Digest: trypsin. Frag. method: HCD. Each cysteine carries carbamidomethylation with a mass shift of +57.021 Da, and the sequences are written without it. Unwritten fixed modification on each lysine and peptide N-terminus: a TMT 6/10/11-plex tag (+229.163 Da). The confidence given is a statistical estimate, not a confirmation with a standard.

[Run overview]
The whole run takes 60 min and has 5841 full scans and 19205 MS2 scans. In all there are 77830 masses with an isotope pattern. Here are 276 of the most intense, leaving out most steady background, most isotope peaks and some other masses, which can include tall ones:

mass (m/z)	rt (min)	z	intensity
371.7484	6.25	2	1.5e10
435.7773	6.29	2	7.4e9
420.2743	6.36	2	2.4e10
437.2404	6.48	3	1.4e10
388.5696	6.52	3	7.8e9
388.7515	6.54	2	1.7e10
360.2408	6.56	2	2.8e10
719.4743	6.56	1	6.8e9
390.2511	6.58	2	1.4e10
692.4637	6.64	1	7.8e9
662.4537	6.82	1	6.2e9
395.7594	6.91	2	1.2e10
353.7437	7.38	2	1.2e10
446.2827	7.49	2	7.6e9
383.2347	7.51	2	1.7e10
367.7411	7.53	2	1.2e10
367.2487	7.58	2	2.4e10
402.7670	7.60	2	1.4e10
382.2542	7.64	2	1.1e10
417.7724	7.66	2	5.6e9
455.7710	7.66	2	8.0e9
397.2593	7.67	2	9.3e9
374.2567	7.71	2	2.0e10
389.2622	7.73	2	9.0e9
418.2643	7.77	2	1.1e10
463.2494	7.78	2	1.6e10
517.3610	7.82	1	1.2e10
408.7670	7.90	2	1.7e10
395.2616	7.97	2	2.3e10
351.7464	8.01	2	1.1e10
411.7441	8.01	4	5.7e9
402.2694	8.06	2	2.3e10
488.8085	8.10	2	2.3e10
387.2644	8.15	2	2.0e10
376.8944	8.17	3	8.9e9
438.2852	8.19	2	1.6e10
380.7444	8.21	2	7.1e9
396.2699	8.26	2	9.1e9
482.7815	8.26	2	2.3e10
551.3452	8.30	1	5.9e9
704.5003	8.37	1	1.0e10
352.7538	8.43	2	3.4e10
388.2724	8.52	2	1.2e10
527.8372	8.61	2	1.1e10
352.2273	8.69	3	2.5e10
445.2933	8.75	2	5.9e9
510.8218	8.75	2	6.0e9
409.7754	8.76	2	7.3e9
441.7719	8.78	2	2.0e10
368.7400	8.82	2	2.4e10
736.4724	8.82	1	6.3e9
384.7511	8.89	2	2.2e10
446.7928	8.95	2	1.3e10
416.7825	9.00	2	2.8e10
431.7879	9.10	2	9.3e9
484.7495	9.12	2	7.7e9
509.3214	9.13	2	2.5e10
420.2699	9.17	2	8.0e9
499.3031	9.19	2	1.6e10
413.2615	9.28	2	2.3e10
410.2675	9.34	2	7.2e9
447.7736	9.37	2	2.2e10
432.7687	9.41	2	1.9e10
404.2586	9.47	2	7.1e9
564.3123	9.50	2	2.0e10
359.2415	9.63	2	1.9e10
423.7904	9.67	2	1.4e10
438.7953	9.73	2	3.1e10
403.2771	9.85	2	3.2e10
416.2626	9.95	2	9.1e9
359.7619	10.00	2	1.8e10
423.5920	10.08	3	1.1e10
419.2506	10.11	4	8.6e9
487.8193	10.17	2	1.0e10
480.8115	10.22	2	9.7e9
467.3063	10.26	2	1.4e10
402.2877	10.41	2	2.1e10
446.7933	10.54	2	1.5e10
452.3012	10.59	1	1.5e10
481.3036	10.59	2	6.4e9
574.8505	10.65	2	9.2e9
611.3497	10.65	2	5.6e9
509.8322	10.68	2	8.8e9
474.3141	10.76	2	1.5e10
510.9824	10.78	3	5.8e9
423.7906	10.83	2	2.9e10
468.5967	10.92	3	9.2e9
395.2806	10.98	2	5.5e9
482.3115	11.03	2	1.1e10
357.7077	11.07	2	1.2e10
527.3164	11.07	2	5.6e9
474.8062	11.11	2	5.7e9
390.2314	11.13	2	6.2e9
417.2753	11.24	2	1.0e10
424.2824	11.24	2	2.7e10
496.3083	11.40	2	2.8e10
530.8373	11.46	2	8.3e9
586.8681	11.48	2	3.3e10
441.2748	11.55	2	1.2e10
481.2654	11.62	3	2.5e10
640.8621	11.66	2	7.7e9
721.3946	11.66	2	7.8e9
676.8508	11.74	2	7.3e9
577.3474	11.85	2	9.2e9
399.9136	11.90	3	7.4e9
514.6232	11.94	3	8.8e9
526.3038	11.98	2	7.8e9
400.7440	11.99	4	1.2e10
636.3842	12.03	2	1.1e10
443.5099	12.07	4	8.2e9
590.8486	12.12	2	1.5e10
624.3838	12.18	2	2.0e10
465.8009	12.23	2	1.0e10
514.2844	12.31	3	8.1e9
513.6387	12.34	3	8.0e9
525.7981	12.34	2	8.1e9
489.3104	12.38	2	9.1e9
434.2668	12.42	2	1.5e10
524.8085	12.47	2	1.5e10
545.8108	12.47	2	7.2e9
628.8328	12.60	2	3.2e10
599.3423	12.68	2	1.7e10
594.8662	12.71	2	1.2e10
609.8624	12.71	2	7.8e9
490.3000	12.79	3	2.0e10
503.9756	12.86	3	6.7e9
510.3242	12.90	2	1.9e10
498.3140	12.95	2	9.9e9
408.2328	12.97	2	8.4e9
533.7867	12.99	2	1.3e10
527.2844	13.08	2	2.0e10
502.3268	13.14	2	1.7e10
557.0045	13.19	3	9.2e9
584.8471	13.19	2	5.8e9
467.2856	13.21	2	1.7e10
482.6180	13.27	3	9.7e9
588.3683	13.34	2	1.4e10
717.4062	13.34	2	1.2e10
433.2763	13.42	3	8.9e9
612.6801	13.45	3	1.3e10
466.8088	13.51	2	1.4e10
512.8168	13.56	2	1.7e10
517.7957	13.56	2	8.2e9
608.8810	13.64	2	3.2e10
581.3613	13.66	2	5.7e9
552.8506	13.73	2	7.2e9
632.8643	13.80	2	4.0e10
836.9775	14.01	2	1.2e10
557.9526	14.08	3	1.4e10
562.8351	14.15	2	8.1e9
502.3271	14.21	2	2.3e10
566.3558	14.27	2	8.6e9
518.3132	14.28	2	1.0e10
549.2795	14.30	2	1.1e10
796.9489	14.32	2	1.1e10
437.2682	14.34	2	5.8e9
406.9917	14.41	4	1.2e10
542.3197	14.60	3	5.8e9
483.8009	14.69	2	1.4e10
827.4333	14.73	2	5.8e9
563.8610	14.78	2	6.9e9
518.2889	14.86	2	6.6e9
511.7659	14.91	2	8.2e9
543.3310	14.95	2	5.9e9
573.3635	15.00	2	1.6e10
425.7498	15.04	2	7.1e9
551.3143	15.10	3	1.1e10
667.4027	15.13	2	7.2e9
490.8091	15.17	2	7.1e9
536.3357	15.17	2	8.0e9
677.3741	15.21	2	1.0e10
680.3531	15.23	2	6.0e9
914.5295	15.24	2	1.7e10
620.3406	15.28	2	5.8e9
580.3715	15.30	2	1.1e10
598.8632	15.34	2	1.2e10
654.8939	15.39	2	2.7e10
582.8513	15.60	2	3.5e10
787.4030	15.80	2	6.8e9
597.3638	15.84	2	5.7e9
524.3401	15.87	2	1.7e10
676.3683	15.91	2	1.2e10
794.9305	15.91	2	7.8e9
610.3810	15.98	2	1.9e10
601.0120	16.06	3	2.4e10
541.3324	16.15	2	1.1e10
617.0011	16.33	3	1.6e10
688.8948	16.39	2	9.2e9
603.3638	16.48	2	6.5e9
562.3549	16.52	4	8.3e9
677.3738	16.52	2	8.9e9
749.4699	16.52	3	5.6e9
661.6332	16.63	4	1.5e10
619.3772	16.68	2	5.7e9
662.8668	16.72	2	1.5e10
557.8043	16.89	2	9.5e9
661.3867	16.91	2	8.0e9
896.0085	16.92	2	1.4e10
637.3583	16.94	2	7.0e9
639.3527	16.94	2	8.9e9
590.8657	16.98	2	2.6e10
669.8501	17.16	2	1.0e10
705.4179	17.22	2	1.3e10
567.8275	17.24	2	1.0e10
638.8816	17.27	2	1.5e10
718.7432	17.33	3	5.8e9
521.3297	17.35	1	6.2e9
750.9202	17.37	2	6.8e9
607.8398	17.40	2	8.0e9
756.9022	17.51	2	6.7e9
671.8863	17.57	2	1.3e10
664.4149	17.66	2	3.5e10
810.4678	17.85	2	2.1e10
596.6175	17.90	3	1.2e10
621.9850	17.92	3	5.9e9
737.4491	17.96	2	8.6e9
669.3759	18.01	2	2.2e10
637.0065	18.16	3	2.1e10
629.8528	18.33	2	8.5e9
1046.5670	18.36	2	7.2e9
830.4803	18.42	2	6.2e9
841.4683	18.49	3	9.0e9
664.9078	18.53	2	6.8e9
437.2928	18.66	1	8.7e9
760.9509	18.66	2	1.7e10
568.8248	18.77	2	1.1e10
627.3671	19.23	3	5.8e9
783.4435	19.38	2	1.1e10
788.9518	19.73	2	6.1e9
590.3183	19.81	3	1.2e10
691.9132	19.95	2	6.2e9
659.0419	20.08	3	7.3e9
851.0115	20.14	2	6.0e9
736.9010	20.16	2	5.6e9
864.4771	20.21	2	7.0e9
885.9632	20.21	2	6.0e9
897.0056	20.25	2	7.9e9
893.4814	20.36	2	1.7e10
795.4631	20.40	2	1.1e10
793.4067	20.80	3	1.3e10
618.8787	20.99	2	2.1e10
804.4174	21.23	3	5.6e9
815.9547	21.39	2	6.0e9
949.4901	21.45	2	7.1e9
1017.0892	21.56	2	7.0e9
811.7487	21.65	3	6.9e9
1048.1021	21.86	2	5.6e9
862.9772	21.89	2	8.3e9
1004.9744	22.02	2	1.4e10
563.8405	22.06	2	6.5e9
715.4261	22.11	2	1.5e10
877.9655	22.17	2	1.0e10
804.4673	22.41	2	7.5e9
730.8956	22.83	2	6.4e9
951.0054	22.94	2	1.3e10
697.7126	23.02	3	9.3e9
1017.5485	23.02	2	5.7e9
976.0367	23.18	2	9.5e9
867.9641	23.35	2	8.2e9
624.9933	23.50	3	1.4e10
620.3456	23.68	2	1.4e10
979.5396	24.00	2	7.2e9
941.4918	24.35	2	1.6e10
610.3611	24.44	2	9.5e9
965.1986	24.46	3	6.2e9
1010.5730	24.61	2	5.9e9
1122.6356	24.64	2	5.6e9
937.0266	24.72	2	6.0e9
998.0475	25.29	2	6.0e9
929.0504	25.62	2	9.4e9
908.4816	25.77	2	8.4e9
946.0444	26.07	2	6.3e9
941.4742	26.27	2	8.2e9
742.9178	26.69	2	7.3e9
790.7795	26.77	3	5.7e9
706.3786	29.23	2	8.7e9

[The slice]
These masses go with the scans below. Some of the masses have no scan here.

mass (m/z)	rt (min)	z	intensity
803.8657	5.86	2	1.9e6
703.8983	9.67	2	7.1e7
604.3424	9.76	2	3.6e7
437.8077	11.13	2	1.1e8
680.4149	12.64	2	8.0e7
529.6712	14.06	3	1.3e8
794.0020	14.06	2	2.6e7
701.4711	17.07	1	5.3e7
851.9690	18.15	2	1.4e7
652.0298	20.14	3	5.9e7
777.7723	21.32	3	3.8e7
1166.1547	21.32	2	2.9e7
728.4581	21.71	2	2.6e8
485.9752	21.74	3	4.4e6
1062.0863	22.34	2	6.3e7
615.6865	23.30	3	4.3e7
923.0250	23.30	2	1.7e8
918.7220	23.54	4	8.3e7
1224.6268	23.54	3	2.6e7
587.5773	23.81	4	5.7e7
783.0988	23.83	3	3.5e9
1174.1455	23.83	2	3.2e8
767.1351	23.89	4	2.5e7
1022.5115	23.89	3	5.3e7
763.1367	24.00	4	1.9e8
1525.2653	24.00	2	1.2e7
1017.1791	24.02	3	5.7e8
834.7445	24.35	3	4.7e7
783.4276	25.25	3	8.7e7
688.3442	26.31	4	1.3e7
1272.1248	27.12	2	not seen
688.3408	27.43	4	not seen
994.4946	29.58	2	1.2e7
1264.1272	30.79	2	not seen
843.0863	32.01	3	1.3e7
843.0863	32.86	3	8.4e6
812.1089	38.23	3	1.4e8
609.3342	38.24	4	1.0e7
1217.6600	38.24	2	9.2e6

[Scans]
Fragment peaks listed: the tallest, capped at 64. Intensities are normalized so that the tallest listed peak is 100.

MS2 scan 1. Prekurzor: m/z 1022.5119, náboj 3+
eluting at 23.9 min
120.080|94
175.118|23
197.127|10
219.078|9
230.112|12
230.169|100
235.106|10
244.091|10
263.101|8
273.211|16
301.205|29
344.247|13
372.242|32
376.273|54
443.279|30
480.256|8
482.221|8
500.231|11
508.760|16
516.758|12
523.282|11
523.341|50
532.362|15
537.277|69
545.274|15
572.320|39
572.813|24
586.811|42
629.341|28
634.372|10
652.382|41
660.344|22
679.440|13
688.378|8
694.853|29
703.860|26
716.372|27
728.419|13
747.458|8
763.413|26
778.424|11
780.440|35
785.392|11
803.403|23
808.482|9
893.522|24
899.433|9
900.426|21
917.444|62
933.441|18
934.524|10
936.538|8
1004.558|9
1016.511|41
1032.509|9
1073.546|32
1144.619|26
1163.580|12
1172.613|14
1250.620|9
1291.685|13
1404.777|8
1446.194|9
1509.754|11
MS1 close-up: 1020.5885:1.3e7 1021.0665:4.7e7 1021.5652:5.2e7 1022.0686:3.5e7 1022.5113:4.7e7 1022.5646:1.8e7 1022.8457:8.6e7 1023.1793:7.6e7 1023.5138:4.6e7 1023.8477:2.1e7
Identified fragments: 376.27 y(1) | 523.34 y(2) | 652.38 y(3) | 780.44 y(4) | 893.52 y(5) | 728.42 b(5) | 480.26 b(8)^2 | 1073.55 b(9) | 537.28 b(9)^2 | 1172.61 b(10) | 586.81 b(10)^2 | 660.34 b(11)^2 | 703.86 b(12)^2 | 634.37 y(3)-H2O | 763.41 y(4)-NH3 | 1004.56 y(6)-NH3 | 694.85 b(12)-H2O^2 | 1144.62 a(10) | 1016.51 precursor-H2O^3 | 230.11 internal QT | 235.11 internal FS | 244.09 internal DQ | 263.10 internal FD | 120.08 imm(F) | 230.17 tag ion
Potential peptides:
1. RAAAEGSSNVFSM[+15.9949]FDQTQIQEFK (0.99)

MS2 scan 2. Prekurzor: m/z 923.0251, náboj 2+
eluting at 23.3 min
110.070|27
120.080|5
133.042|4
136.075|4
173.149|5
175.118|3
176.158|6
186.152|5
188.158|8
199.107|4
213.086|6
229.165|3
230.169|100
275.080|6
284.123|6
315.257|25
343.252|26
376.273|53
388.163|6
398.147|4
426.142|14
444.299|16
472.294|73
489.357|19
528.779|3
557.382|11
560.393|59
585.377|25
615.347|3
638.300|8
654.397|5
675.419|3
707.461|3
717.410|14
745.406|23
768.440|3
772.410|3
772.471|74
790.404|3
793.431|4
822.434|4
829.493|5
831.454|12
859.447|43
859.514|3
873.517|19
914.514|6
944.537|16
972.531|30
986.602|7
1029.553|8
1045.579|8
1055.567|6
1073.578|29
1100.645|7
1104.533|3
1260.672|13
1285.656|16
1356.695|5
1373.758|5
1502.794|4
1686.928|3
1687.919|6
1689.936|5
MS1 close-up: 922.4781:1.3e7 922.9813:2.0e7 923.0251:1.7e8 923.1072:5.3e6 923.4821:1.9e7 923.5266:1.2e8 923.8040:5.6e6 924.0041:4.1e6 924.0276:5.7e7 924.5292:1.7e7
Identified fragments: 376.27 y(1) | 489.36 y(2) | 560.39 y(3) | 675.42 y(4) | 772.47 y(5) | 873.52 y(6) | 986.60 y(7) | 1100.65 y(8) | 1260.67 y(9) | 1373.76 y(10) | 1502.79 y(11) | 343.25 b(1) | 472.29 b(2) | 585.38 b(3) | 745.41 b(4) | 859.45 b(5) | 972.53 b(6) | 1073.58 b(7) | 1285.66 b(9) | 1356.70 b(10) | 1055.57 b(7)-H2O | 315.26 a(1) | 444.30 a(2) | 557.38 a(3) | 717.41 a(4) | 831.45 a(5) | 944.54 a(6) | 1045.58 a(7) | 914.51 precursor-NH3^2 | 199.11 internal TP | 213.09 internal PD | 275.08 internal CN | 284.12 internal PDA | 388.16 internal ICN | 133.04 imm(C(cam)) | 230.17 tag ion
Potential peptides:
1. LEICNLTPDALK (0.99)

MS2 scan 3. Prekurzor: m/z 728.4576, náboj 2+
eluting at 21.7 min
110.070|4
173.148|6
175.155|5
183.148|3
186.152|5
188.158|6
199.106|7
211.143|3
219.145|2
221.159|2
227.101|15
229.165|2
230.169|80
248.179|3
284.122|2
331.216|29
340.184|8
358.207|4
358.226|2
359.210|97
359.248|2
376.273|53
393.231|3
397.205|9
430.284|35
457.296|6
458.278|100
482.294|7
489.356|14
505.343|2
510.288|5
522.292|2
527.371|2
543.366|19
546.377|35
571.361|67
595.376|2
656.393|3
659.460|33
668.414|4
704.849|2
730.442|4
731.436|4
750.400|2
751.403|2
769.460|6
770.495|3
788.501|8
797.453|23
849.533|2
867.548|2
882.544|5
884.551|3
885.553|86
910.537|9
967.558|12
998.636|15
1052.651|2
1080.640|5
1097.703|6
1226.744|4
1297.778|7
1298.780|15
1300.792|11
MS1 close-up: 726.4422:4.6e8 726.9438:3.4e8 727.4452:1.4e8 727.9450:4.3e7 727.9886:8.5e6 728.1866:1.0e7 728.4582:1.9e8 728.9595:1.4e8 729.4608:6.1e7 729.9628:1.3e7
Identified fragments: 376.27 y(1) | 489.36 y(2) | 546.38 y(3) | 659.46 y(4) | 788.50 y(5) | 885.55 y(6) | 998.64 y(7) | 1097.70 y(8) | 359.21 b(1) | 458.28 b(2) | 571.36 b(3) | 668.41 b(4) | 797.45 b(5) | 910.54 b(6) | 967.56 b(7) | 1080.64 b(8) | 359.25 y(1)-NH3 | 770.50 y(5)-H2O | 867.55 y(6)-H2O | 331.22 a(1) | 430.28 a(2) | 543.37 a(3) | 769.46 a(5) | 882.54 a(6) | 1052.65 a(8) | 183.15 internal LP-CO | 199.11 internal PE-CO | 211.14 internal LP | 227.10 internal PE | 340.18 internal LPE | 397.21 internal PELG | 510.29 internal PELGI | 230.17 tag ion
Potential peptides:
1. EVLPELGIK (0.99)

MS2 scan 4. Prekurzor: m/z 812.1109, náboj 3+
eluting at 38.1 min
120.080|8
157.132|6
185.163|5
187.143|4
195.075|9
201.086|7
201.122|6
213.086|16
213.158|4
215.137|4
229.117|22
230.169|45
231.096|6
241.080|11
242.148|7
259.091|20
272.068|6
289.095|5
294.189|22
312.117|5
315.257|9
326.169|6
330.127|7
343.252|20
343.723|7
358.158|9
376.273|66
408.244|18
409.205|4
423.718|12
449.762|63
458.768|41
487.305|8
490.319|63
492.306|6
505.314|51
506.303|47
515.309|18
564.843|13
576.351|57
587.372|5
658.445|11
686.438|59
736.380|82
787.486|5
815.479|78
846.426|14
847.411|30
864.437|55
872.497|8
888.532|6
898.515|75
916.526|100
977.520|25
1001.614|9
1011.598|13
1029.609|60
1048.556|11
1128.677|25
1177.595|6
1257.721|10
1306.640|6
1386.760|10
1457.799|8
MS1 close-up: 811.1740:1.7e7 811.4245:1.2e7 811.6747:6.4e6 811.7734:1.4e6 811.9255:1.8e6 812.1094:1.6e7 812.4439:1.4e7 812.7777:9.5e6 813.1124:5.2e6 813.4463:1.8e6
Identified fragments: 376.27 y(1) | 505.31 y(2) | 576.35 y(3) | 736.38 y(4) | 864.44 y(5) | 977.52 y(6) | 1048.56 y(7) | 1177.60 y(8) | 1306.64 y(9) | 343.25 b(1) | 490.32 b(2) | 587.37 b(3) | 686.44 b(4) | 815.48 b(5) | 916.53 b(6) | 1029.61 b(7) | 1128.68 b(8) | 1257.72 b(9) | 1386.76 b(10) | 1457.80 b(11) | 487.31 y(2)-H2O | 846.43 y(5)-H2O | 847.41 y(5)-NH3 | 423.72 y(5)-H2O^2 | 898.52 b(6)-H2O | 1011.60 b(7)-H2O | 315.26 a(1) | 658.45 a(4) | 787.49 a(5) | 888.53 a(6) | 1001.61 a(7) | 185.16 internal LV-CO | 187.14 internal TL-CO | 201.09 internal EA | 201.12 internal VE-CO | 213.09 internal ET-H2O | 213.16 internal LV | 215.14 internal TL | 229.12 internal VE | 231.10 internal ET | 241.08 internal EE-H2O | 242.15 internal IQ | 259.09 internal EE | 289.10 internal QC | 312.12 internal EEA-H2O | 326.17 internal PVE | 330.13 internal EEA | 358.16 internal VEE | 120.08 imm(F) | 230.17 tag ion
Potential peptides:
1. IFPVETLVEEAIQCAEK (0.99)

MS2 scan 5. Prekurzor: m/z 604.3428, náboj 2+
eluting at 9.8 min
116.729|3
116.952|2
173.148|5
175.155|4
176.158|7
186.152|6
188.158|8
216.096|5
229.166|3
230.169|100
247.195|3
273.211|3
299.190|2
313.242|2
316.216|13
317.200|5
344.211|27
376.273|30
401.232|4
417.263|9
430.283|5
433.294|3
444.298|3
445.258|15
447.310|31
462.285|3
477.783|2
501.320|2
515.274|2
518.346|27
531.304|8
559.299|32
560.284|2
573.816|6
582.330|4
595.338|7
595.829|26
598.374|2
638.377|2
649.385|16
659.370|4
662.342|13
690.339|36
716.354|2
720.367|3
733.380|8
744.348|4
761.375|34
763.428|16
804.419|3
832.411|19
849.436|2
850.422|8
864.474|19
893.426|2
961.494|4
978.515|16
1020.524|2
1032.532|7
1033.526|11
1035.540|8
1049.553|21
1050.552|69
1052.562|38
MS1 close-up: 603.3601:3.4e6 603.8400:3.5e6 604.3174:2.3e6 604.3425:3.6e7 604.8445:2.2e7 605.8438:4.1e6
Identified fragments: 376.27 y(1) | 447.31 y(2) | 518.35 y(3) | 649.39 y(4) | 763.43 y(5) | 864.47 y(6) | 344.21 b(1) | 445.26 b(2) | 559.30 b(3) | 690.34 b(4) | 761.38 b(5) | 832.41 b(6) | 430.28 y(2)-NH3 | 501.32 y(3)-NH3 | 744.35 b(5)-NH3 | 316.22 a(1) | 417.26 a(2) | 531.30 a(3) | 662.34 a(4) | 733.38 a(5) | 804.42 a(6) | 595.34 precursor-H2O^2 | 595.83 precursor-NH3^2 | 216.10 internal TN | 230.17 tag ion
Potential peptides:
1. NTNMAAK (0.99)

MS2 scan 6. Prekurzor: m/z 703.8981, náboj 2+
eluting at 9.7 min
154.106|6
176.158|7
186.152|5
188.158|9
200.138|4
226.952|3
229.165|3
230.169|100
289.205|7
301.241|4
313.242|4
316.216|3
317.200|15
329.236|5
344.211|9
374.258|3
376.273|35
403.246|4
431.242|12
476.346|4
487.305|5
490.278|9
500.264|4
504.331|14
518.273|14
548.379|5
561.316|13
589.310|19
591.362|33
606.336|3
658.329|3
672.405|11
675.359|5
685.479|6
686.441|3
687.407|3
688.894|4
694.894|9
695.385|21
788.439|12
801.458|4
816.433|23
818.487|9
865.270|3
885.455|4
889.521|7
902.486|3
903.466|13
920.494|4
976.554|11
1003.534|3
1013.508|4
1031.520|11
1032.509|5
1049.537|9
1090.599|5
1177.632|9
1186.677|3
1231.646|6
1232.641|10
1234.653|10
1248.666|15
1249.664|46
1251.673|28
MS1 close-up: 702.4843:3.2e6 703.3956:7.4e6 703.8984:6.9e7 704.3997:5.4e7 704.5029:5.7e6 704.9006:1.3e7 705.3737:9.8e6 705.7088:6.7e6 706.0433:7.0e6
Identified fragments: 376.27 y(1) | 504.33 y(2) | 591.36 y(3) | 818.49 y(5) | 889.52 y(6) | 976.55 y(7) | 1090.60 y(8) | 317.20 b(1) | 431.24 b(2) | 518.27 b(3) | 589.31 b(4) | 816.43 b(6) | 903.47 b(7) | 1031.52 b(8) | 487.31 y(2)-NH3 | 686.44 y(4)-H2O | 344.21 y(4)-NH3^2 | 801.46 y(5)-NH3 | 500.26 b(3)-H2O | 885.46 b(7)-H2O | 1013.51 b(8)-H2O | 289.21 a(1) | 403.25 a(2) | 490.28 a(3) | 561.32 a(4) | 788.44 a(6) | 1003.53 a(8) | 694.89 precursor-H2O^2 | 695.39 precursor-NH3^2 | 230.17 tag ion
Potential peptides:
1. SNSANISQK (0.99)

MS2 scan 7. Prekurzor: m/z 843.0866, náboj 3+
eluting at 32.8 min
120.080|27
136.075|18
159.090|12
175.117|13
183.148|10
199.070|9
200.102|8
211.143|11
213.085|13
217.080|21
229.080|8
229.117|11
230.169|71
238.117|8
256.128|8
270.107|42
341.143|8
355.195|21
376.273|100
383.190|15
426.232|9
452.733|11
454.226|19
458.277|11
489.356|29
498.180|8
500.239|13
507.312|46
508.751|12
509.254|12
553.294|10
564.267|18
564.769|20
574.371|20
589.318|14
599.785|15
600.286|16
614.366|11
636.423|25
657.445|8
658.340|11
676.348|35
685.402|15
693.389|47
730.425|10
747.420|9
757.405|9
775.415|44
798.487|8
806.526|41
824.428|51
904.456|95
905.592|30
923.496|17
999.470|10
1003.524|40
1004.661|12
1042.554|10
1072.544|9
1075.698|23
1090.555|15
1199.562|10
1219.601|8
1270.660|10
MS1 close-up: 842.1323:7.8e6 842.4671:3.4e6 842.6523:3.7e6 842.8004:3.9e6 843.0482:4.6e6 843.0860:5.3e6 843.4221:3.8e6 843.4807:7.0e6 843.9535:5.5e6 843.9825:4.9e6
Identified fragments: 376.27 y(1) | 507.31 y(2) | 693.39 y(3) | 824.43 y(4) | 923.50 y(5) | 458.28 b(2) | 589.32 b(3) | 676.35 b(4) | 775.42 b(5) | 904.46 b(6) | 1003.52 b(7) | 1090.56 b(8) | 1219.60 b(9) | 658.34 b(4)-H2O | 757.41 b(5)-H2O | 1072.54 b(8)-H2O | 747.42 a(5) | 199.07 internal SE-H2O | 200.10 internal AQ | 217.08 internal SE | 229.12 internal VE | 159.09 imm(W) | 230.17 tag ion
Potential peptides:
1. VEMSVEVSEEGAQVMWMK (0.99)

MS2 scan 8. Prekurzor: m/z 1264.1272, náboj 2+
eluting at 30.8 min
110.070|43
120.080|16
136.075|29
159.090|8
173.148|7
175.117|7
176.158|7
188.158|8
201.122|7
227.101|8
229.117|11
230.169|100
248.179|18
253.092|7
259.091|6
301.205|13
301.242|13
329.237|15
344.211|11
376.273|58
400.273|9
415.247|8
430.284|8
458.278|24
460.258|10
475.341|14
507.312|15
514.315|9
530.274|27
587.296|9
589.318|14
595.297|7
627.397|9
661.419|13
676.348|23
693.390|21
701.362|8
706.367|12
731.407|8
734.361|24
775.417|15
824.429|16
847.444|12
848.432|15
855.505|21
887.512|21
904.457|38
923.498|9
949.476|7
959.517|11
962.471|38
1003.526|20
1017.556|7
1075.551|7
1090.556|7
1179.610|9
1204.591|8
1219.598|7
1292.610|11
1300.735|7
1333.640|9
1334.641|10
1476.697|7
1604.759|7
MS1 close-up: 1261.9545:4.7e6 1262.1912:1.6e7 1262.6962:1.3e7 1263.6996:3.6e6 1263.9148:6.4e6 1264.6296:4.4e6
The same neutral mass as scan 7, at another charge, but 2 min earlier. Recurring here: scan 7's b(7), b(8), b(9), y(1), y(2), y(3), y(4) and y(5).
Identified fragments: 376.27 y(1) | 507.31 y(2) | 693.39 y(3) | 824.43 y(4) | 923.50 y(5) | 1179.61 y(8) | 329.24 b(1) | 458.28 b(2) | 589.32 b(3) | 676.35 b(4) | 775.42 b(5) | 904.46 b(6) | 1003.53 b(7) | 1090.56 b(8) | 1219.60 b(9) | 1476.70 b(12) | 1604.76 b(13) | 301.24 a(1) | 430.28 a(2) | 159.09 imm(W) | 230.17 tag ion
Potential peptides:
1. VEMSVEVSEEGAQVMWMK (0.98)

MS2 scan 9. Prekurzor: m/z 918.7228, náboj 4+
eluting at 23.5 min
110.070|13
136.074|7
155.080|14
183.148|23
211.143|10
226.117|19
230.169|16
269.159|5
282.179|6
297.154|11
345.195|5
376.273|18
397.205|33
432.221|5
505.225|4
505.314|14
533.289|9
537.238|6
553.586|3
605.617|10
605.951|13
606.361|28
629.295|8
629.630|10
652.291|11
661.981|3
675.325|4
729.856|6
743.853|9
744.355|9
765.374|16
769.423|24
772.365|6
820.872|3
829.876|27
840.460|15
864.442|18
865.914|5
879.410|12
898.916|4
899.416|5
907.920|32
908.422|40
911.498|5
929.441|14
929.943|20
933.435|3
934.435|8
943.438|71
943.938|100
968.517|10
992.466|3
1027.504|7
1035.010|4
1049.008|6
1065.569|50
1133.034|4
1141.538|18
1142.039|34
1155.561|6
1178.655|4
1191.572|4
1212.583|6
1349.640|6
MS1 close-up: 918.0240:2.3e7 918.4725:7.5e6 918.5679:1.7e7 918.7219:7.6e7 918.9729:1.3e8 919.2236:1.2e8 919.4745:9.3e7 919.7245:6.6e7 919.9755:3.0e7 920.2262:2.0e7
Identified fragments: 376.27 y(1) | 505.31 y(2) | 606.36 y(3) | 769.42 y(4) | 840.46 y(5) | 911.50 y(6) | 968.52 y(7) | 1065.57 y(8) | 533.29 y(8)^2 | 1178.66 y(9) | 345.20 b(1) | 505.23 b(2) | 652.29 b(3) | 765.37 b(4) | 864.44 b(5) | 1027.50 b(6) | 1155.56 b(7) | 1212.58 b(8) | 1349.64 b(9) | 675.33 b(9)^2 | 743.85 b(10)^2 | 772.37 b(11)^2 | 829.88 b(12)^2 | 553.59 b(12)^3 | 879.41 b(13)^2 | 907.92 b(14)^2 | 605.62 b(14)^3 | 943.44 b(15)^2 | 629.30 b(15)^3 | 1141.54 b(19)^2 | 820.87 b(12)-H2O^2 | 898.92 b(14)-H2O^2 | 899.42 b(14)-NH3^2 | 934.44 b(15)-H2O^2 | 1133.03 b(19)-NH3^2 | 155.08 internal PG | 183.15 internal PI-CO | 211.14 internal PI | 226.12 internal GAP | 282.18 internal API | 297.15 internal PGAA | 397.21 internal PIAD | 110.07 imm(H) | 136.07 imm(Y) | 230.17 tag ion | 605.95 b(14)^3+i | 629.63 b(15)^3+i | 744.36 b(10)^2+i | 908.42 b(14)^2+i | 943.94 b(15)^2+i | 1142.04 b(19)^2+i
Potential peptides:
1. DCFIVYQGHHGDVGAPIADVILPGAAYTEK (0.99)

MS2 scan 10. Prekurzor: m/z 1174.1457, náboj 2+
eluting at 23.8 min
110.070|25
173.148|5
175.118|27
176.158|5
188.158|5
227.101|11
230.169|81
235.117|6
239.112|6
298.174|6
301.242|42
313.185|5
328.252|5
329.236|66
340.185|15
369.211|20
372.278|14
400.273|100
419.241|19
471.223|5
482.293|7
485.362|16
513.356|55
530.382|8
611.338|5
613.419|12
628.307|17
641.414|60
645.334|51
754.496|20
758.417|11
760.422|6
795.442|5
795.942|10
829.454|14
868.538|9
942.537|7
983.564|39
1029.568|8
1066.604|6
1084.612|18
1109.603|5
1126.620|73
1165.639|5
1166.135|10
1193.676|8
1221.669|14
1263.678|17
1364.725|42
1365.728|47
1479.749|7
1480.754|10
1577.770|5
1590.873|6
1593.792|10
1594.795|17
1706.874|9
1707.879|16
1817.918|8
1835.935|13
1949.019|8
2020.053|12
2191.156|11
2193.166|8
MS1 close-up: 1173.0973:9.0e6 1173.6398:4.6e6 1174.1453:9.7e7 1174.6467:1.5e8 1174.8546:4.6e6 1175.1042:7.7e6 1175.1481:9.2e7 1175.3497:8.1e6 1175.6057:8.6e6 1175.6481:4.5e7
Identified fragments: 175.12 y(1) | 419.24 y(3) | 645.33 y(5) | 758.42 y(6) | 829.45 y(7) | 942.54 y(8) | 1029.57 y(9) | 1126.62 y(10) | 1263.68 y(11) | 1364.73 y(12) | 1479.75 y(13) | 1593.79 y(14) | 1706.87 y(15) | 329.24 b(1) | 400.27 b(2) | 513.36 b(3) | 641.41 b(4) | 754.50 b(5) | 868.54 b(6) | 983.56 b(7) | 1084.61 b(8) | 1221.67 b(9) | 611.34 b(9)^2 | 795.44 b(13)^2 | 628.31 y(5)-NH3 | 1109.60 y(10)-NH3 | 1817.92 y(16)-NH3 | 1066.60 b(8)-H2O | 301.24 a(1) | 372.28 a(2) | 485.36 a(3) | 613.42 a(4) | 1193.68 a(9) | 1165.64 precursor-NH3^2 | 227.10 internal PE | 235.12 internal HP | 239.11 internal TH | 298.17 internal PSL | 313.19 internal AIQ | 340.19 internal IPE | 369.21 internal PSLA | 471.22 internal PELM | 482.29 internal PSLAI | 110.07 imm(H) | 230.17 tag ion | 1166.14 precursor-NH3^2+i | 1365.73 y(12)+i | 1480.75 y(13)+i | 1594.80 y(14)+i | 1707.88 y(15)+i
Potential peptides:
1. VAIQLNDTHPSLAIPELMR (0.99)

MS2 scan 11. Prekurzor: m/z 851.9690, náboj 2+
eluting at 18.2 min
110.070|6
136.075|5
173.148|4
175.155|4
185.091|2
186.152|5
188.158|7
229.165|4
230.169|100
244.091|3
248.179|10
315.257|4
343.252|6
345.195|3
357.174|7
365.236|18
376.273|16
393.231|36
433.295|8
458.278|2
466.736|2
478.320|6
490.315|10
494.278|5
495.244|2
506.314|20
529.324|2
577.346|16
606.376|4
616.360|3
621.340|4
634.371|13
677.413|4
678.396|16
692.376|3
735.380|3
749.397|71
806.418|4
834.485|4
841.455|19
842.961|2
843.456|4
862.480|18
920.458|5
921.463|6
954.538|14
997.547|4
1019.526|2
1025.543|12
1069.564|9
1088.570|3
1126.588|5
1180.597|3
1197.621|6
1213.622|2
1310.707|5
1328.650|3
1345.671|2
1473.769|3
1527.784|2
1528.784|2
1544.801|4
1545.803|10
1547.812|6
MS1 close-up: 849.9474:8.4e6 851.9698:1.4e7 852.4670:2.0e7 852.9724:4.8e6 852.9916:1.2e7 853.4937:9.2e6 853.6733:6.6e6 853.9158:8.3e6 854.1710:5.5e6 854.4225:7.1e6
Identified fragments: 376.27 y(1) | 490.32 y(2) | 577.35 y(3) | 678.40 y(4) | 841.46 y(5) | 954.54 y(6) | 1069.56 y(7) | 1197.62 y(8) | 1310.71 y(9) | 393.23 b(1) | 506.31 b(2) | 634.37 b(3) | 749.40 b(4) | 862.48 b(5) | 1025.54 b(6) | 1126.59 b(7) | 1213.62 b(8) | 1180.60 y(8)-NH3 | 616.36 b(3)-H2O | 365.24 a(1) | 478.32 a(2) | 606.38 a(3) | 834.49 a(5) | 997.55 a(6) | 842.96 precursor-H2O^2 | 843.46 precursor-NH3^2 | 244.09 internal QD | 357.17 internal LQD | 136.08 imm(Y) | 230.17 tag ion
Potential peptides:
1. YLQDIYTSNK (0.99)

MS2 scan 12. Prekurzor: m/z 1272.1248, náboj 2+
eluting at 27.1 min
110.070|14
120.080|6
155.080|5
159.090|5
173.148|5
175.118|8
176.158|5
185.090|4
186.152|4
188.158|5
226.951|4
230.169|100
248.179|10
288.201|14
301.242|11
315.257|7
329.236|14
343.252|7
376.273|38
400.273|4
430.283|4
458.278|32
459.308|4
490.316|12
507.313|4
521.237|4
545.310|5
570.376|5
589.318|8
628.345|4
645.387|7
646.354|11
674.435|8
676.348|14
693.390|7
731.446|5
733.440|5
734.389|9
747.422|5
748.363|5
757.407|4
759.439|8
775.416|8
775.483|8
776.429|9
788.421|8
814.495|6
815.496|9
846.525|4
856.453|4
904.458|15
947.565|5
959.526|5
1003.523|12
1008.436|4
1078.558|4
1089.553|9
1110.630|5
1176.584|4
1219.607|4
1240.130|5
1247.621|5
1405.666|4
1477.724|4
Relative to scan 8, the neutral mass is about 16.00 Da heavier. Recurring here: that scan's b(4), b(5), b(6), b(7), b(9), y(1), y(2) and y(3).
Identified fragments: 376.27 y(1) | 507.31 y(2) | 693.39 y(3) | 329.24 b(1) | 458.28 b(2) | 589.32 b(3) | 676.35 b(4) | 775.42 b(5) | 904.46 b(6) | 1003.52 b(7) | 1219.61 b(9) | 1405.67 b(11) | 776.43 y(4)-CH4SO | 757.41 b(5)-H2O | 301.24 a(1) | 430.28 a(2) | 747.42 a(5) | 1240.13 precursor-CH4SO^2 | 159.09 imm(W) | 230.17 tag ion
Potential peptides:
1. VEMSVEVSEEGAQVM[+15.9949]WMK (0.98)

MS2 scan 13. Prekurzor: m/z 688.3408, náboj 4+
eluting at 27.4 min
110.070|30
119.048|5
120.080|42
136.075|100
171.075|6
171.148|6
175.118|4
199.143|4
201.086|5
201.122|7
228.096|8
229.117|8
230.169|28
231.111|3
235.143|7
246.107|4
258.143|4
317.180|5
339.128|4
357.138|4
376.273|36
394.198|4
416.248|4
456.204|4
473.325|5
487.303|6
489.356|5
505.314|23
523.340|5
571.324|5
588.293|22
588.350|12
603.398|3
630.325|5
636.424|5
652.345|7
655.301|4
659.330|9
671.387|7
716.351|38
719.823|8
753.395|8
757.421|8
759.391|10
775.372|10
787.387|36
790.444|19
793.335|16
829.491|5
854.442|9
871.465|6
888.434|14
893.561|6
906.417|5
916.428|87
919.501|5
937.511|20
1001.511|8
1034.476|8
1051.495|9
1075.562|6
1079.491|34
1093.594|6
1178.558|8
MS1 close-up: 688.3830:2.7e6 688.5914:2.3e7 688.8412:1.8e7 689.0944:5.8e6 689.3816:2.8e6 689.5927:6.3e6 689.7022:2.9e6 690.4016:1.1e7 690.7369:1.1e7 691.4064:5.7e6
Identified fragments: 376.27 y(1) | 505.31 y(2) | 416.25 b(1) | 588.29 b(3) | 659.33 b(4) | 716.35 b(5) | 787.39 b(6) | 916.43 b(7) | 1079.49 b(8) | 1178.56 b(9) | 487.30 y(2)-H2O | 759.39 a(6) | 888.43 a(7) | 1051.50 a(8) | 171.15 internal VV-CO | 199.14 internal VV | 201.09 internal AE | 201.12 internal VE-CO | 228.10 internal STG-H2O | 229.12 internal VE | 246.11 internal STG | 120.08 imm(F) | 136.08 imm(Y) | 230.17 tag ion
Potential peptides:
1. WGDAGAEYVVESTGNFTTMEK (0.90)

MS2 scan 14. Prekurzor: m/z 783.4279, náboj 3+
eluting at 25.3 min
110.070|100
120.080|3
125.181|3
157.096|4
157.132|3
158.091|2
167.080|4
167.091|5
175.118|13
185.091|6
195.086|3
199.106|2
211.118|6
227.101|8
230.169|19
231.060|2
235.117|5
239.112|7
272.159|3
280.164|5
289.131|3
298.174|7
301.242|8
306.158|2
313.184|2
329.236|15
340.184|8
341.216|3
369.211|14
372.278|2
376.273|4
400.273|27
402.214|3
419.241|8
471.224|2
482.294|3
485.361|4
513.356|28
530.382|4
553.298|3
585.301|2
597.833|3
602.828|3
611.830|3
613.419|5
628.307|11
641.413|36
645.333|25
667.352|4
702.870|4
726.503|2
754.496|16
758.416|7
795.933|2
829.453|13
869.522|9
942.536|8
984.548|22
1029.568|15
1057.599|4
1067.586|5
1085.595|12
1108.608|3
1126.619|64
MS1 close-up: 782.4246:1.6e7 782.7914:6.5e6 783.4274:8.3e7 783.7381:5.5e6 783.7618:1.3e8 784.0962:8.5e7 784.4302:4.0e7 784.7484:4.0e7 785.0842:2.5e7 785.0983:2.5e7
Against scan 10, this peptide measures about 0.99 Da heavier. Shared peaks include that scan's y(1), y(3), y(5), y(6), y(7), y(8), y(9) and y(10). Moved by the same mass, divided by the ion's charge: scan 10's b(6) to 869.52, b(7) to 984.55, b(8) to 1085.60, b(9)^2 to 611.83, b(13)^2 to 795.93.
Identified fragments: 175.12 y(1) | 306.16 y(2) | 419.24 y(3) | 645.33 y(5) | 758.42 y(6) | 829.45 y(7) | 942.54 y(8) | 1029.57 y(9) | 1126.62 y(10) | 329.24 b(1) | 400.27 b(2) | 513.36 b(3) | 641.41 b(4) | 754.50 b(5) | 869.52 b(6) | 984.55 b(7) | 1085.60 b(8) | 611.83 b(9)^2 | 795.93 b(13)^2 | 158.09 y(1)-NH3 | 289.13 y(2)-NH3 | 402.21 y(3)-NH3 | 628.31 y(5)-NH3 | 1108.61 y(10)-H2O | 1067.59 b(8)-H2O | 602.83 b(9)-H2O^2 | 301.24 a(1) | 372.28 a(2) | 485.36 a(3) | 613.42 a(4) | 726.50 a(5) | 1057.60 a(8) | 157.10 internal PS-CO | 167.08 internal PS-H2O | 185.09 internal PS | 199.11 internal PE-CO | 211.12 internal TH-CO | 227.10 internal PE | 231.06 internal N[+0.9840]D | 235.12 internal HP | 239.11 internal TH | 272.16 internal SLA | 280.16 internal PSL-H2O | 298.17 internal PSL | 313.18 internal AIQ | 340.18 internal IPE | 369.21 internal PSLA | 471.22 internal PELM | 482.29 internal PSLAI | 110.07 imm(H) | 230.17 tag ion
Potential peptides:
1. VAIQLN[+0.9840]DTHPSLAIPELMR (0.99)

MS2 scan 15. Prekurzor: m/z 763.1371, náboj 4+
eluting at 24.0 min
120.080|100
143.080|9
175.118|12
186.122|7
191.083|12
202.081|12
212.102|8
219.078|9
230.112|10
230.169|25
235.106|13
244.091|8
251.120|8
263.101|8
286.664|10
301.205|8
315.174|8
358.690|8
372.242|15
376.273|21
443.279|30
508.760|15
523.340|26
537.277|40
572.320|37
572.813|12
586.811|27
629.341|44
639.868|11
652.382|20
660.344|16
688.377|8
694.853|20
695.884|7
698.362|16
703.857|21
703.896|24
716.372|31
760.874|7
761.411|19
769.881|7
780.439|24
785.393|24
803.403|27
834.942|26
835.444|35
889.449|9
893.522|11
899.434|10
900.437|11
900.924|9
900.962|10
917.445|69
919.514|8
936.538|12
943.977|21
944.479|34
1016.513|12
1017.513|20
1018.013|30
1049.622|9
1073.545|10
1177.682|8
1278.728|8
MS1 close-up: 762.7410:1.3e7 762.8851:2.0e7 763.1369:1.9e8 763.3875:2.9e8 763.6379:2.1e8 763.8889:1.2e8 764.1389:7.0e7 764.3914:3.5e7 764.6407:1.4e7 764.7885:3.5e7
Compared with scan 1, the neutral mass is about 15.99 Da lighter. Recurring here: that scan's b(10)^2, b(11)^2, b(12)^2, y(1), y(2), y(3), y(4) and y(5).
Identified fragments: 376.27 y(1) | 523.34 y(2) | 652.38 y(3) | 780.44 y(4) | 893.52 y(5) | 1073.55 b(9) | 537.28 b(9)^2 | 586.81 b(10)^2 | 660.34 b(11)^2 | 703.86 b(12)^2 | 694.85 b(12)-H2O^2 | 760.87 b(13)-NH3^2 | 120.08 imm(F) | 230.17 tag ion
Potential peptides:
1. RAAAEGSSNVFSMFDQTQIQEFK (0.90)

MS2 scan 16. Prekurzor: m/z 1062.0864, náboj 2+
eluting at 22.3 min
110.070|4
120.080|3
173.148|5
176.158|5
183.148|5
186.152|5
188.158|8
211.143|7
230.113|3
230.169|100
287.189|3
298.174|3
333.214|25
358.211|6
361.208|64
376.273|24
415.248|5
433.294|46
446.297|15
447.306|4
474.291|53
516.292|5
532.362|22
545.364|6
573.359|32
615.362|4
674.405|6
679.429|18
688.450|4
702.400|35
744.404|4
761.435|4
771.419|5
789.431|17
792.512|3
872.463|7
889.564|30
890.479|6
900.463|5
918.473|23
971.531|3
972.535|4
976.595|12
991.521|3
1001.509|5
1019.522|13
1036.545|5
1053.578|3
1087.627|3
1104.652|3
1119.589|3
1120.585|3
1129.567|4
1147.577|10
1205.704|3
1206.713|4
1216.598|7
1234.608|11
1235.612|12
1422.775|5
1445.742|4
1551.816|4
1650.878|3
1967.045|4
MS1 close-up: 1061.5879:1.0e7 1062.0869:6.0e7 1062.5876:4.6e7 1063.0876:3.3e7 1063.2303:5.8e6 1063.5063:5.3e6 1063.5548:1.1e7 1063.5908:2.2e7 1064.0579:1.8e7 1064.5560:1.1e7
Identified fragments: 376.27 y(1) | 433.29 y(2) | 532.36 y(3) | 679.43 y(4) | 792.51 y(5) | 889.56 y(6) | 976.60 y(7) | 1104.65 y(8) | 1205.70 y(9) | 361.21 b(1) | 474.29 b(2) | 573.36 b(3) | 702.40 b(4) | 789.43 b(5) | 918.47 b(6) | 1019.52 b(7) | 1147.58 b(8) | 1234.61 b(9) | 1087.63 y(8)-NH3 | 771.42 b(5)-H2O | 900.46 b(6)-H2O | 1001.51 b(7)-H2O | 1129.57 b(8)-H2O | 1216.60 b(9)-H2O | 333.21 a(1) | 446.30 a(2) | 545.36 a(3) | 674.41 a(4) | 761.44 a(5) | 890.48 a(6) | 991.52 a(7) | 1119.59 a(8) | 1053.58 precursor-NH3^2 | 183.15 internal PL-CO | 211.14 internal PL | 230.11 internal TQ | 298.17 internal SPL | 358.21 internal PLF | 120.08 imm(F) | 230.17 tag ion | 1120.59 a(8)+i | 1206.71 y(9)+i | 1235.61 b(9)+i
Potential peptides:
1. MIVESETQSPLFVGK (0.99)

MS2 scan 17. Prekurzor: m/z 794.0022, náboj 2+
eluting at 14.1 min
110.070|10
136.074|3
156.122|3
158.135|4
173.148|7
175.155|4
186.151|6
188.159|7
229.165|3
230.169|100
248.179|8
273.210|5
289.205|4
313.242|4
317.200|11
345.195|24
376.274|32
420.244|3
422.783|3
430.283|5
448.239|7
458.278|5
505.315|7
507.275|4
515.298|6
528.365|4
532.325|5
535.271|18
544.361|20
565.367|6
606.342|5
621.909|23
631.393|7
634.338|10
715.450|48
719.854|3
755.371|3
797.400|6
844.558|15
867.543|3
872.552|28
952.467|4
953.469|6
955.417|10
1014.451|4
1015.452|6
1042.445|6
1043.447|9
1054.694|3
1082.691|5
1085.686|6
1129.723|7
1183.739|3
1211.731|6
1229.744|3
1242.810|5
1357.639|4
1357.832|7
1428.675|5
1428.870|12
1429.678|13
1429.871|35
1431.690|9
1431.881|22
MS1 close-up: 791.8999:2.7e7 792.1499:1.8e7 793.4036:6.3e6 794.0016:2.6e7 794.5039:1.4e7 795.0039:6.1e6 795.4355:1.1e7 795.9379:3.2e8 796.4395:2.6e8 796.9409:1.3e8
Identified fragments: 376.27 y(1) | 505.32 y(2) | 715.45 y(4) | 1129.72 y(6) | 565.37 y(6)^2 | 1242.81 y(7) | 621.91 y(7)^2 | 345.20 b(1) | 458.28 b(2) | 515.30 b(3) | 872.55 b(4) | 1082.69 b(6) | 1211.73 b(7) | 1054.69 y(5)-H2O | 317.20 a(1) | 430.28 a(2) | 844.56 a(4) | 1183.74 a(7) | 528.37 internal IGK | 230.17 tag ion
Potential peptides:
1. DIGKPIEK (0.99)

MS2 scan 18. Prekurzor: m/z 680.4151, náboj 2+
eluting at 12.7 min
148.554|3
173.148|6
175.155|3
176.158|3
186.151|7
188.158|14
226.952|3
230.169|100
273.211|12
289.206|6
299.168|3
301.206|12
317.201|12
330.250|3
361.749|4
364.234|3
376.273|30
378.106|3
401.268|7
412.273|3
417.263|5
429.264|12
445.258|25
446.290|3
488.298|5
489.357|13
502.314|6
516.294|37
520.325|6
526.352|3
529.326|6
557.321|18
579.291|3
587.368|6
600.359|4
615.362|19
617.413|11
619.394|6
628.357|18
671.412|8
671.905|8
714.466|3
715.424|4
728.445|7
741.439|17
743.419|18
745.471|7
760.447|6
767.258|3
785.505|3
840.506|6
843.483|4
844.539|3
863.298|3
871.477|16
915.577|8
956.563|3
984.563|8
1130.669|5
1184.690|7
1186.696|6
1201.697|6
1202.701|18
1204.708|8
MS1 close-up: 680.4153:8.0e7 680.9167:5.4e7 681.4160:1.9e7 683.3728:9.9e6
Identified fragments: 376.27 y(1) | 489.36 y(2) | 617.41 y(3) | 745.47 y(4) | 844.54 y(5) | 915.58 y(6) | 317.20 b(1) | 445.26 b(2) | 516.29 b(3) | 615.36 b(4) | 743.42 b(5) | 871.48 b(6) | 984.56 b(7) | 728.45 y(4)-NH3 | 289.21 a(1) | 417.26 a(2) | 488.30 a(3) | 587.37 a(4) | 715.42 a(5) | 843.48 a(6) | 956.56 a(7) | 671.41 precursor-H2O^2 | 671.91 precursor-NH3^2 | 299.17 internal QAV | 230.17 tag ion
Potential peptides:
1. SQAVQQLK (0.99)

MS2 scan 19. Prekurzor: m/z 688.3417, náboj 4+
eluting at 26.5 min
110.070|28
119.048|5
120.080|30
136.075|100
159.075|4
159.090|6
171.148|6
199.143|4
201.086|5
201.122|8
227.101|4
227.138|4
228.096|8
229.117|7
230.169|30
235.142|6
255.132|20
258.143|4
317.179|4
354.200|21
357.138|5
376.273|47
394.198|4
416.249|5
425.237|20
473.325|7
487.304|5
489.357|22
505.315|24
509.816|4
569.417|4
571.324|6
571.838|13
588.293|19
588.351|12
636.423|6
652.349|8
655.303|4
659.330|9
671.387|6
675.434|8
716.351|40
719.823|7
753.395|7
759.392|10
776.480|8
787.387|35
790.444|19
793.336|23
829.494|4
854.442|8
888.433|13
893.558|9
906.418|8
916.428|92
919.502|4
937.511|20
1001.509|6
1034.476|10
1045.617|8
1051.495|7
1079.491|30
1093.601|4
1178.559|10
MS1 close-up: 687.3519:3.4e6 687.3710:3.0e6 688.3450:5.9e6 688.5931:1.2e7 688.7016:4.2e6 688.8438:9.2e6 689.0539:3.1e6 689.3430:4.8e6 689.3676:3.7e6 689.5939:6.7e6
Same precursor as scan 13. The peaks in common include that scan's b(4), b(5), b(6), b(7), b(8), b(9), y(1) and y(2).
Identified fragments: 376.27 y(1) | 505.32 y(2) | 416.25 b(1) | 588.29 b(3) | 659.33 b(4) | 716.35 b(5) | 787.39 b(6) | 916.43 b(7) | 1079.49 b(8) | 1178.56 b(9) | 487.30 y(2)-H2O | 759.39 a(6) | 888.43 a(7) | 1051.50 a(8) | 159.08 internal TG | 171.15 internal VV-CO | 199.14 internal VV | 201.09 internal AE | 201.12 internal VE-CO | 229.12 internal VE | 120.08 imm(F) | 136.08 imm(Y) | 159.09 imm(W) | 230.17 tag ion
Potential peptides:
1. WGDAGAEYVVESTGNFTTMEK (0.85)

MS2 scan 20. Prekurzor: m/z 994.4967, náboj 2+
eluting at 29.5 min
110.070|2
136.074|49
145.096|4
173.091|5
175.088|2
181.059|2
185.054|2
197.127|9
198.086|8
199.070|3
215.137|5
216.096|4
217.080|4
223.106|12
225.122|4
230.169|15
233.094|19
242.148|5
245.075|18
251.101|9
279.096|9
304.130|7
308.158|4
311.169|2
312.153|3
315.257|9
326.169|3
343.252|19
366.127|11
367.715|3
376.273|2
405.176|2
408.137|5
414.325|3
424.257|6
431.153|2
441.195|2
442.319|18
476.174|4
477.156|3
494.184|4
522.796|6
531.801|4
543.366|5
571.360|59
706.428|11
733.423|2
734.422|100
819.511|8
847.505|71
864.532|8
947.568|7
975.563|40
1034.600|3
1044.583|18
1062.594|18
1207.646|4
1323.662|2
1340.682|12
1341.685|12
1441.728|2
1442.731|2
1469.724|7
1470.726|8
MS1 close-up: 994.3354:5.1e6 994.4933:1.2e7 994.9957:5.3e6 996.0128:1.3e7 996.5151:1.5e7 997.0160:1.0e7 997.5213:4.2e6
Identified fragments: none made
Potential peptides: unknown

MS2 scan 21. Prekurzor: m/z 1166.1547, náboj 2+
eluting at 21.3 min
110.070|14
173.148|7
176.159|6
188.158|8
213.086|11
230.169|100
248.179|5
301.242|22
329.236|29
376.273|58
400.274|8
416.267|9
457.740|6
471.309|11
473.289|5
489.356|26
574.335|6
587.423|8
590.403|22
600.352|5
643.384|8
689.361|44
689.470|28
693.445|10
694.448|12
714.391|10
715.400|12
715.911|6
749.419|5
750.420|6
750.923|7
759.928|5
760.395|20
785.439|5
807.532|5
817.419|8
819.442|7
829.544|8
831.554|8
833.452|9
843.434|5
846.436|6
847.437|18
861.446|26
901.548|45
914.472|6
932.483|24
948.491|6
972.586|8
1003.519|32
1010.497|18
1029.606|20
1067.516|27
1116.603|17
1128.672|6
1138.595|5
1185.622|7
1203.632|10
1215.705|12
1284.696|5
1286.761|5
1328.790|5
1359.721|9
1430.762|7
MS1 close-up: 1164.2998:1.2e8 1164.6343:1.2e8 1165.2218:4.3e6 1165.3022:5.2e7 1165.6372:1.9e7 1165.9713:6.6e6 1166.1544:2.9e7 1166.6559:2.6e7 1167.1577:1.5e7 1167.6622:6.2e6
Identified fragments: 376.27 y(1) | 489.36 y(2) | 590.40 y(3) | 689.47 y(4) | 901.55 y(6) | 972.59 y(7) | 1029.61 y(8) | 1128.67 y(9) | 1215.71 y(10) | 1328.79 y(11) | 329.24 b(1) | 416.27 b(2) | 473.29 b(3) | 574.34 b(4) | 689.36 b(5) | 760.40 b(6) | 861.45 b(7) | 932.48 b(8) | 1003.52 b(9) | 1116.60 b(10) | 1203.63 b(11) | 1359.72 b(13) | 1430.76 b(14) | 843.43 b(7)-H2O | 914.47 b(8)-H2O | 1185.62 b(11)-H2O | 1284.70 b(12)-H2O | 301.24 a(1) | 833.45 a(7) | 213.09 internal PD | 230.17 tag ion
Potential peptides:
1. VSGTDATAALSVGAPDVTLK (0.99)

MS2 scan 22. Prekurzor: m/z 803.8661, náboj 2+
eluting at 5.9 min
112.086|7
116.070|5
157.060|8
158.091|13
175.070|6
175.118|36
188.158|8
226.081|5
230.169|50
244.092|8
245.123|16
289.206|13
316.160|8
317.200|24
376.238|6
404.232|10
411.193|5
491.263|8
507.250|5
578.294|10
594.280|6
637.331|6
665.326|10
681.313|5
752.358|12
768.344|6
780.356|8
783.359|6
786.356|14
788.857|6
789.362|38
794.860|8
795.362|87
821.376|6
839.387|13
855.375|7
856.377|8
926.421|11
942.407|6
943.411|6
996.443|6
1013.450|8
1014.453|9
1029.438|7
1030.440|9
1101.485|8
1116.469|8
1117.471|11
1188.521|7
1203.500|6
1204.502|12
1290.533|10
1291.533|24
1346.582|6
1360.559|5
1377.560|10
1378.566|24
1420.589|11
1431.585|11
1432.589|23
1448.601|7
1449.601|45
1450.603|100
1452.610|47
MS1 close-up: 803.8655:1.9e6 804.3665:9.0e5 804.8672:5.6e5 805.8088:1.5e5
Identified fragments: 175.12 y(1) | 507.25 y(5) | 594.28 y(6) | 681.31 y(7) | 768.34 y(8) | 855.38 y(9) | 942.41 y(10) | 1029.44 y(11) | 1116.47 y(12) | 1203.50 y(13) | 1290.53 y(14) | 317.20 b(1) | 404.23 b(2) | 491.26 b(3) | 578.29 b(4) | 665.33 b(5) | 752.36 b(6) | 839.39 b(7) | 926.42 b(8) | 1013.45 b(9) | 158.09 y(1)-NH3 | 245.12 y(2)-NH3 | 316.16 y(3)-NH3 | 821.38 b(7)-H2O | 289.21 a(1) | 376.24 a(2) | 637.33 a(5) | 794.86 precursor-H2O^2 | 112.09 imm(R-NH3) | 230.17 tag ion | 943.41 y(10)+i | 1014.45 b(9)+i | 1030.44 y(11)+i | 1117.47 y(12)+i
Potential peptides:
1. SSSSSSSSSSSSASR (0.99)

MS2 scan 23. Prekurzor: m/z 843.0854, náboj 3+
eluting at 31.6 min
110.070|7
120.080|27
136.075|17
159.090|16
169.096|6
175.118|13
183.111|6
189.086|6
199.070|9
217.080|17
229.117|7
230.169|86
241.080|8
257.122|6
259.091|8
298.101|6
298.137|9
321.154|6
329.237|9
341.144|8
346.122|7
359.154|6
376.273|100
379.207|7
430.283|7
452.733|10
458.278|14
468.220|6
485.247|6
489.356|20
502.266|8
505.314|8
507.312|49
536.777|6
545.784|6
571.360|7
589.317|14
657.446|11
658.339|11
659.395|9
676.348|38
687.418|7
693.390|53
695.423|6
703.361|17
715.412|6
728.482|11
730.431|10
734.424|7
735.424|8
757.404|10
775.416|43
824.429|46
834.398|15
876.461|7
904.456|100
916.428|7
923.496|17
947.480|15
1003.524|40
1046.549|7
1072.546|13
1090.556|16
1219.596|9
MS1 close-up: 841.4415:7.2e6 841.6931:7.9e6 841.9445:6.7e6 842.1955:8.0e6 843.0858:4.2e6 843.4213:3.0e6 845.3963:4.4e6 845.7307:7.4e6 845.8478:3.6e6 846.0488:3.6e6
The same precursor as scan 7. Recurring here: scan 7's b(7), b(8), b(9), y(1), y(2), y(3), y(4) and y(5).
Identified fragments: 376.27 y(1) | 507.31 y(2) | 693.39 y(3) | 824.43 y(4) | 923.50 y(5) | 329.24 b(1) | 458.28 b(2) | 589.32 b(3) | 676.35 b(4) | 775.42 b(5) | 904.46 b(6) | 1003.52 b(7) | 1090.56 b(8) | 1219.60 b(9) | 658.34 b(4)-H2O | 757.40 b(5)-H2O | 1072.55 b(8)-H2O | 430.28 a(2) | 876.46 a(6) | 189.09 internal SE-CO | 199.07 internal SE-H2O | 217.08 internal SE | 229.12 internal VE | 241.08 internal EE-H2O | 257.12 internal GAQ | 259.09 internal EE | 346.12 internal SEE | 159.09 imm(W) | 230.17 tag ion
Potential peptides:
1. VEMSVEVSEEGAQVMWMK (0.99)

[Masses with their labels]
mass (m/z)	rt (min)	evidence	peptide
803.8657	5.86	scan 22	SSSSSSSSSSSSASR
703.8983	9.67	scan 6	SNSANISQK
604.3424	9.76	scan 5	NTNMAAK
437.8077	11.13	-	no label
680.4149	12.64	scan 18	SQAVQQLK
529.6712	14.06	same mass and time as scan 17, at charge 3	DIGKPIEK
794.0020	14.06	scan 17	DIGKPIEK
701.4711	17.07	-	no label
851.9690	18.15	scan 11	YLQDIYTSNK
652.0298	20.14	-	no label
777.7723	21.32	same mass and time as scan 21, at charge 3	VSGTDATAALSVGAPDVTLK
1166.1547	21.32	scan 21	VSGTDATAALSVGAPDVTLK
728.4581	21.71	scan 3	EVLPELGIK
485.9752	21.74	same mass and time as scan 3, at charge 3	EVLPELGIK
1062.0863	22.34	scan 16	MIVESETQSPLFVGK
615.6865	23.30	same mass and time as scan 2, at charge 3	LEICNLTPDALK
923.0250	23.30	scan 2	LEICNLTPDALK
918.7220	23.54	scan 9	DCFIVYQGHHGDVGAPIADVILPGAAYTEK
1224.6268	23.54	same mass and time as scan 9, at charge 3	DCFIVYQGHHGDVGAPIADVILPGAAYTEK
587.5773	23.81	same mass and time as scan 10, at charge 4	VAIQLNDTHPSLAIPELMR
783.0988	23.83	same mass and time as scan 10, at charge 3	VAIQLNDTHPSLAIPELMR
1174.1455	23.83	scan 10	VAIQLNDTHPSLAIPELMR
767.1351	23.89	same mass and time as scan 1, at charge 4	RAAAEGSSNVFSM[+15.9949]FDQTQIQEFK
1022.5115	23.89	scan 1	RAAAEGSSNVFSM[+15.9949]FDQTQIQEFK
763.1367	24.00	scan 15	RAAAEGSSNVFSMFDQTQIQEFK
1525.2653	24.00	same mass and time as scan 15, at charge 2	RAAAEGSSNVFSMFDQTQIQEFK
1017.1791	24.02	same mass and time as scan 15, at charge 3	RAAAEGSSNVFSMFDQTQIQEFK
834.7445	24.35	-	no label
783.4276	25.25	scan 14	VAIQLN[+0.9840]DTHPSLAIPELMR
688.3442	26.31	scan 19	WGDAGAEYVVESTGNFTTMEK
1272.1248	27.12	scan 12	VEMSVEVSEEGAQVM[+15.9949]WMK
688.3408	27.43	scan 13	WGDAGAEYVVESTGNFTTMEK
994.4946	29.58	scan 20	no label
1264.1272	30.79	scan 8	VEMSVEVSEEGAQVMWMK
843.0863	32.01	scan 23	VEMSVEVSEEGAQVMWMK
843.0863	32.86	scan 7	VEMSVEVSEEGAQVMWMK
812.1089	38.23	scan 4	IFPVETLVEEAIQCAEK
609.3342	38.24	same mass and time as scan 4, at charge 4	IFPVETLVEEAIQCAEK
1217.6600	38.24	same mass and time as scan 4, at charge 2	IFPVETLVEEAIQCAEK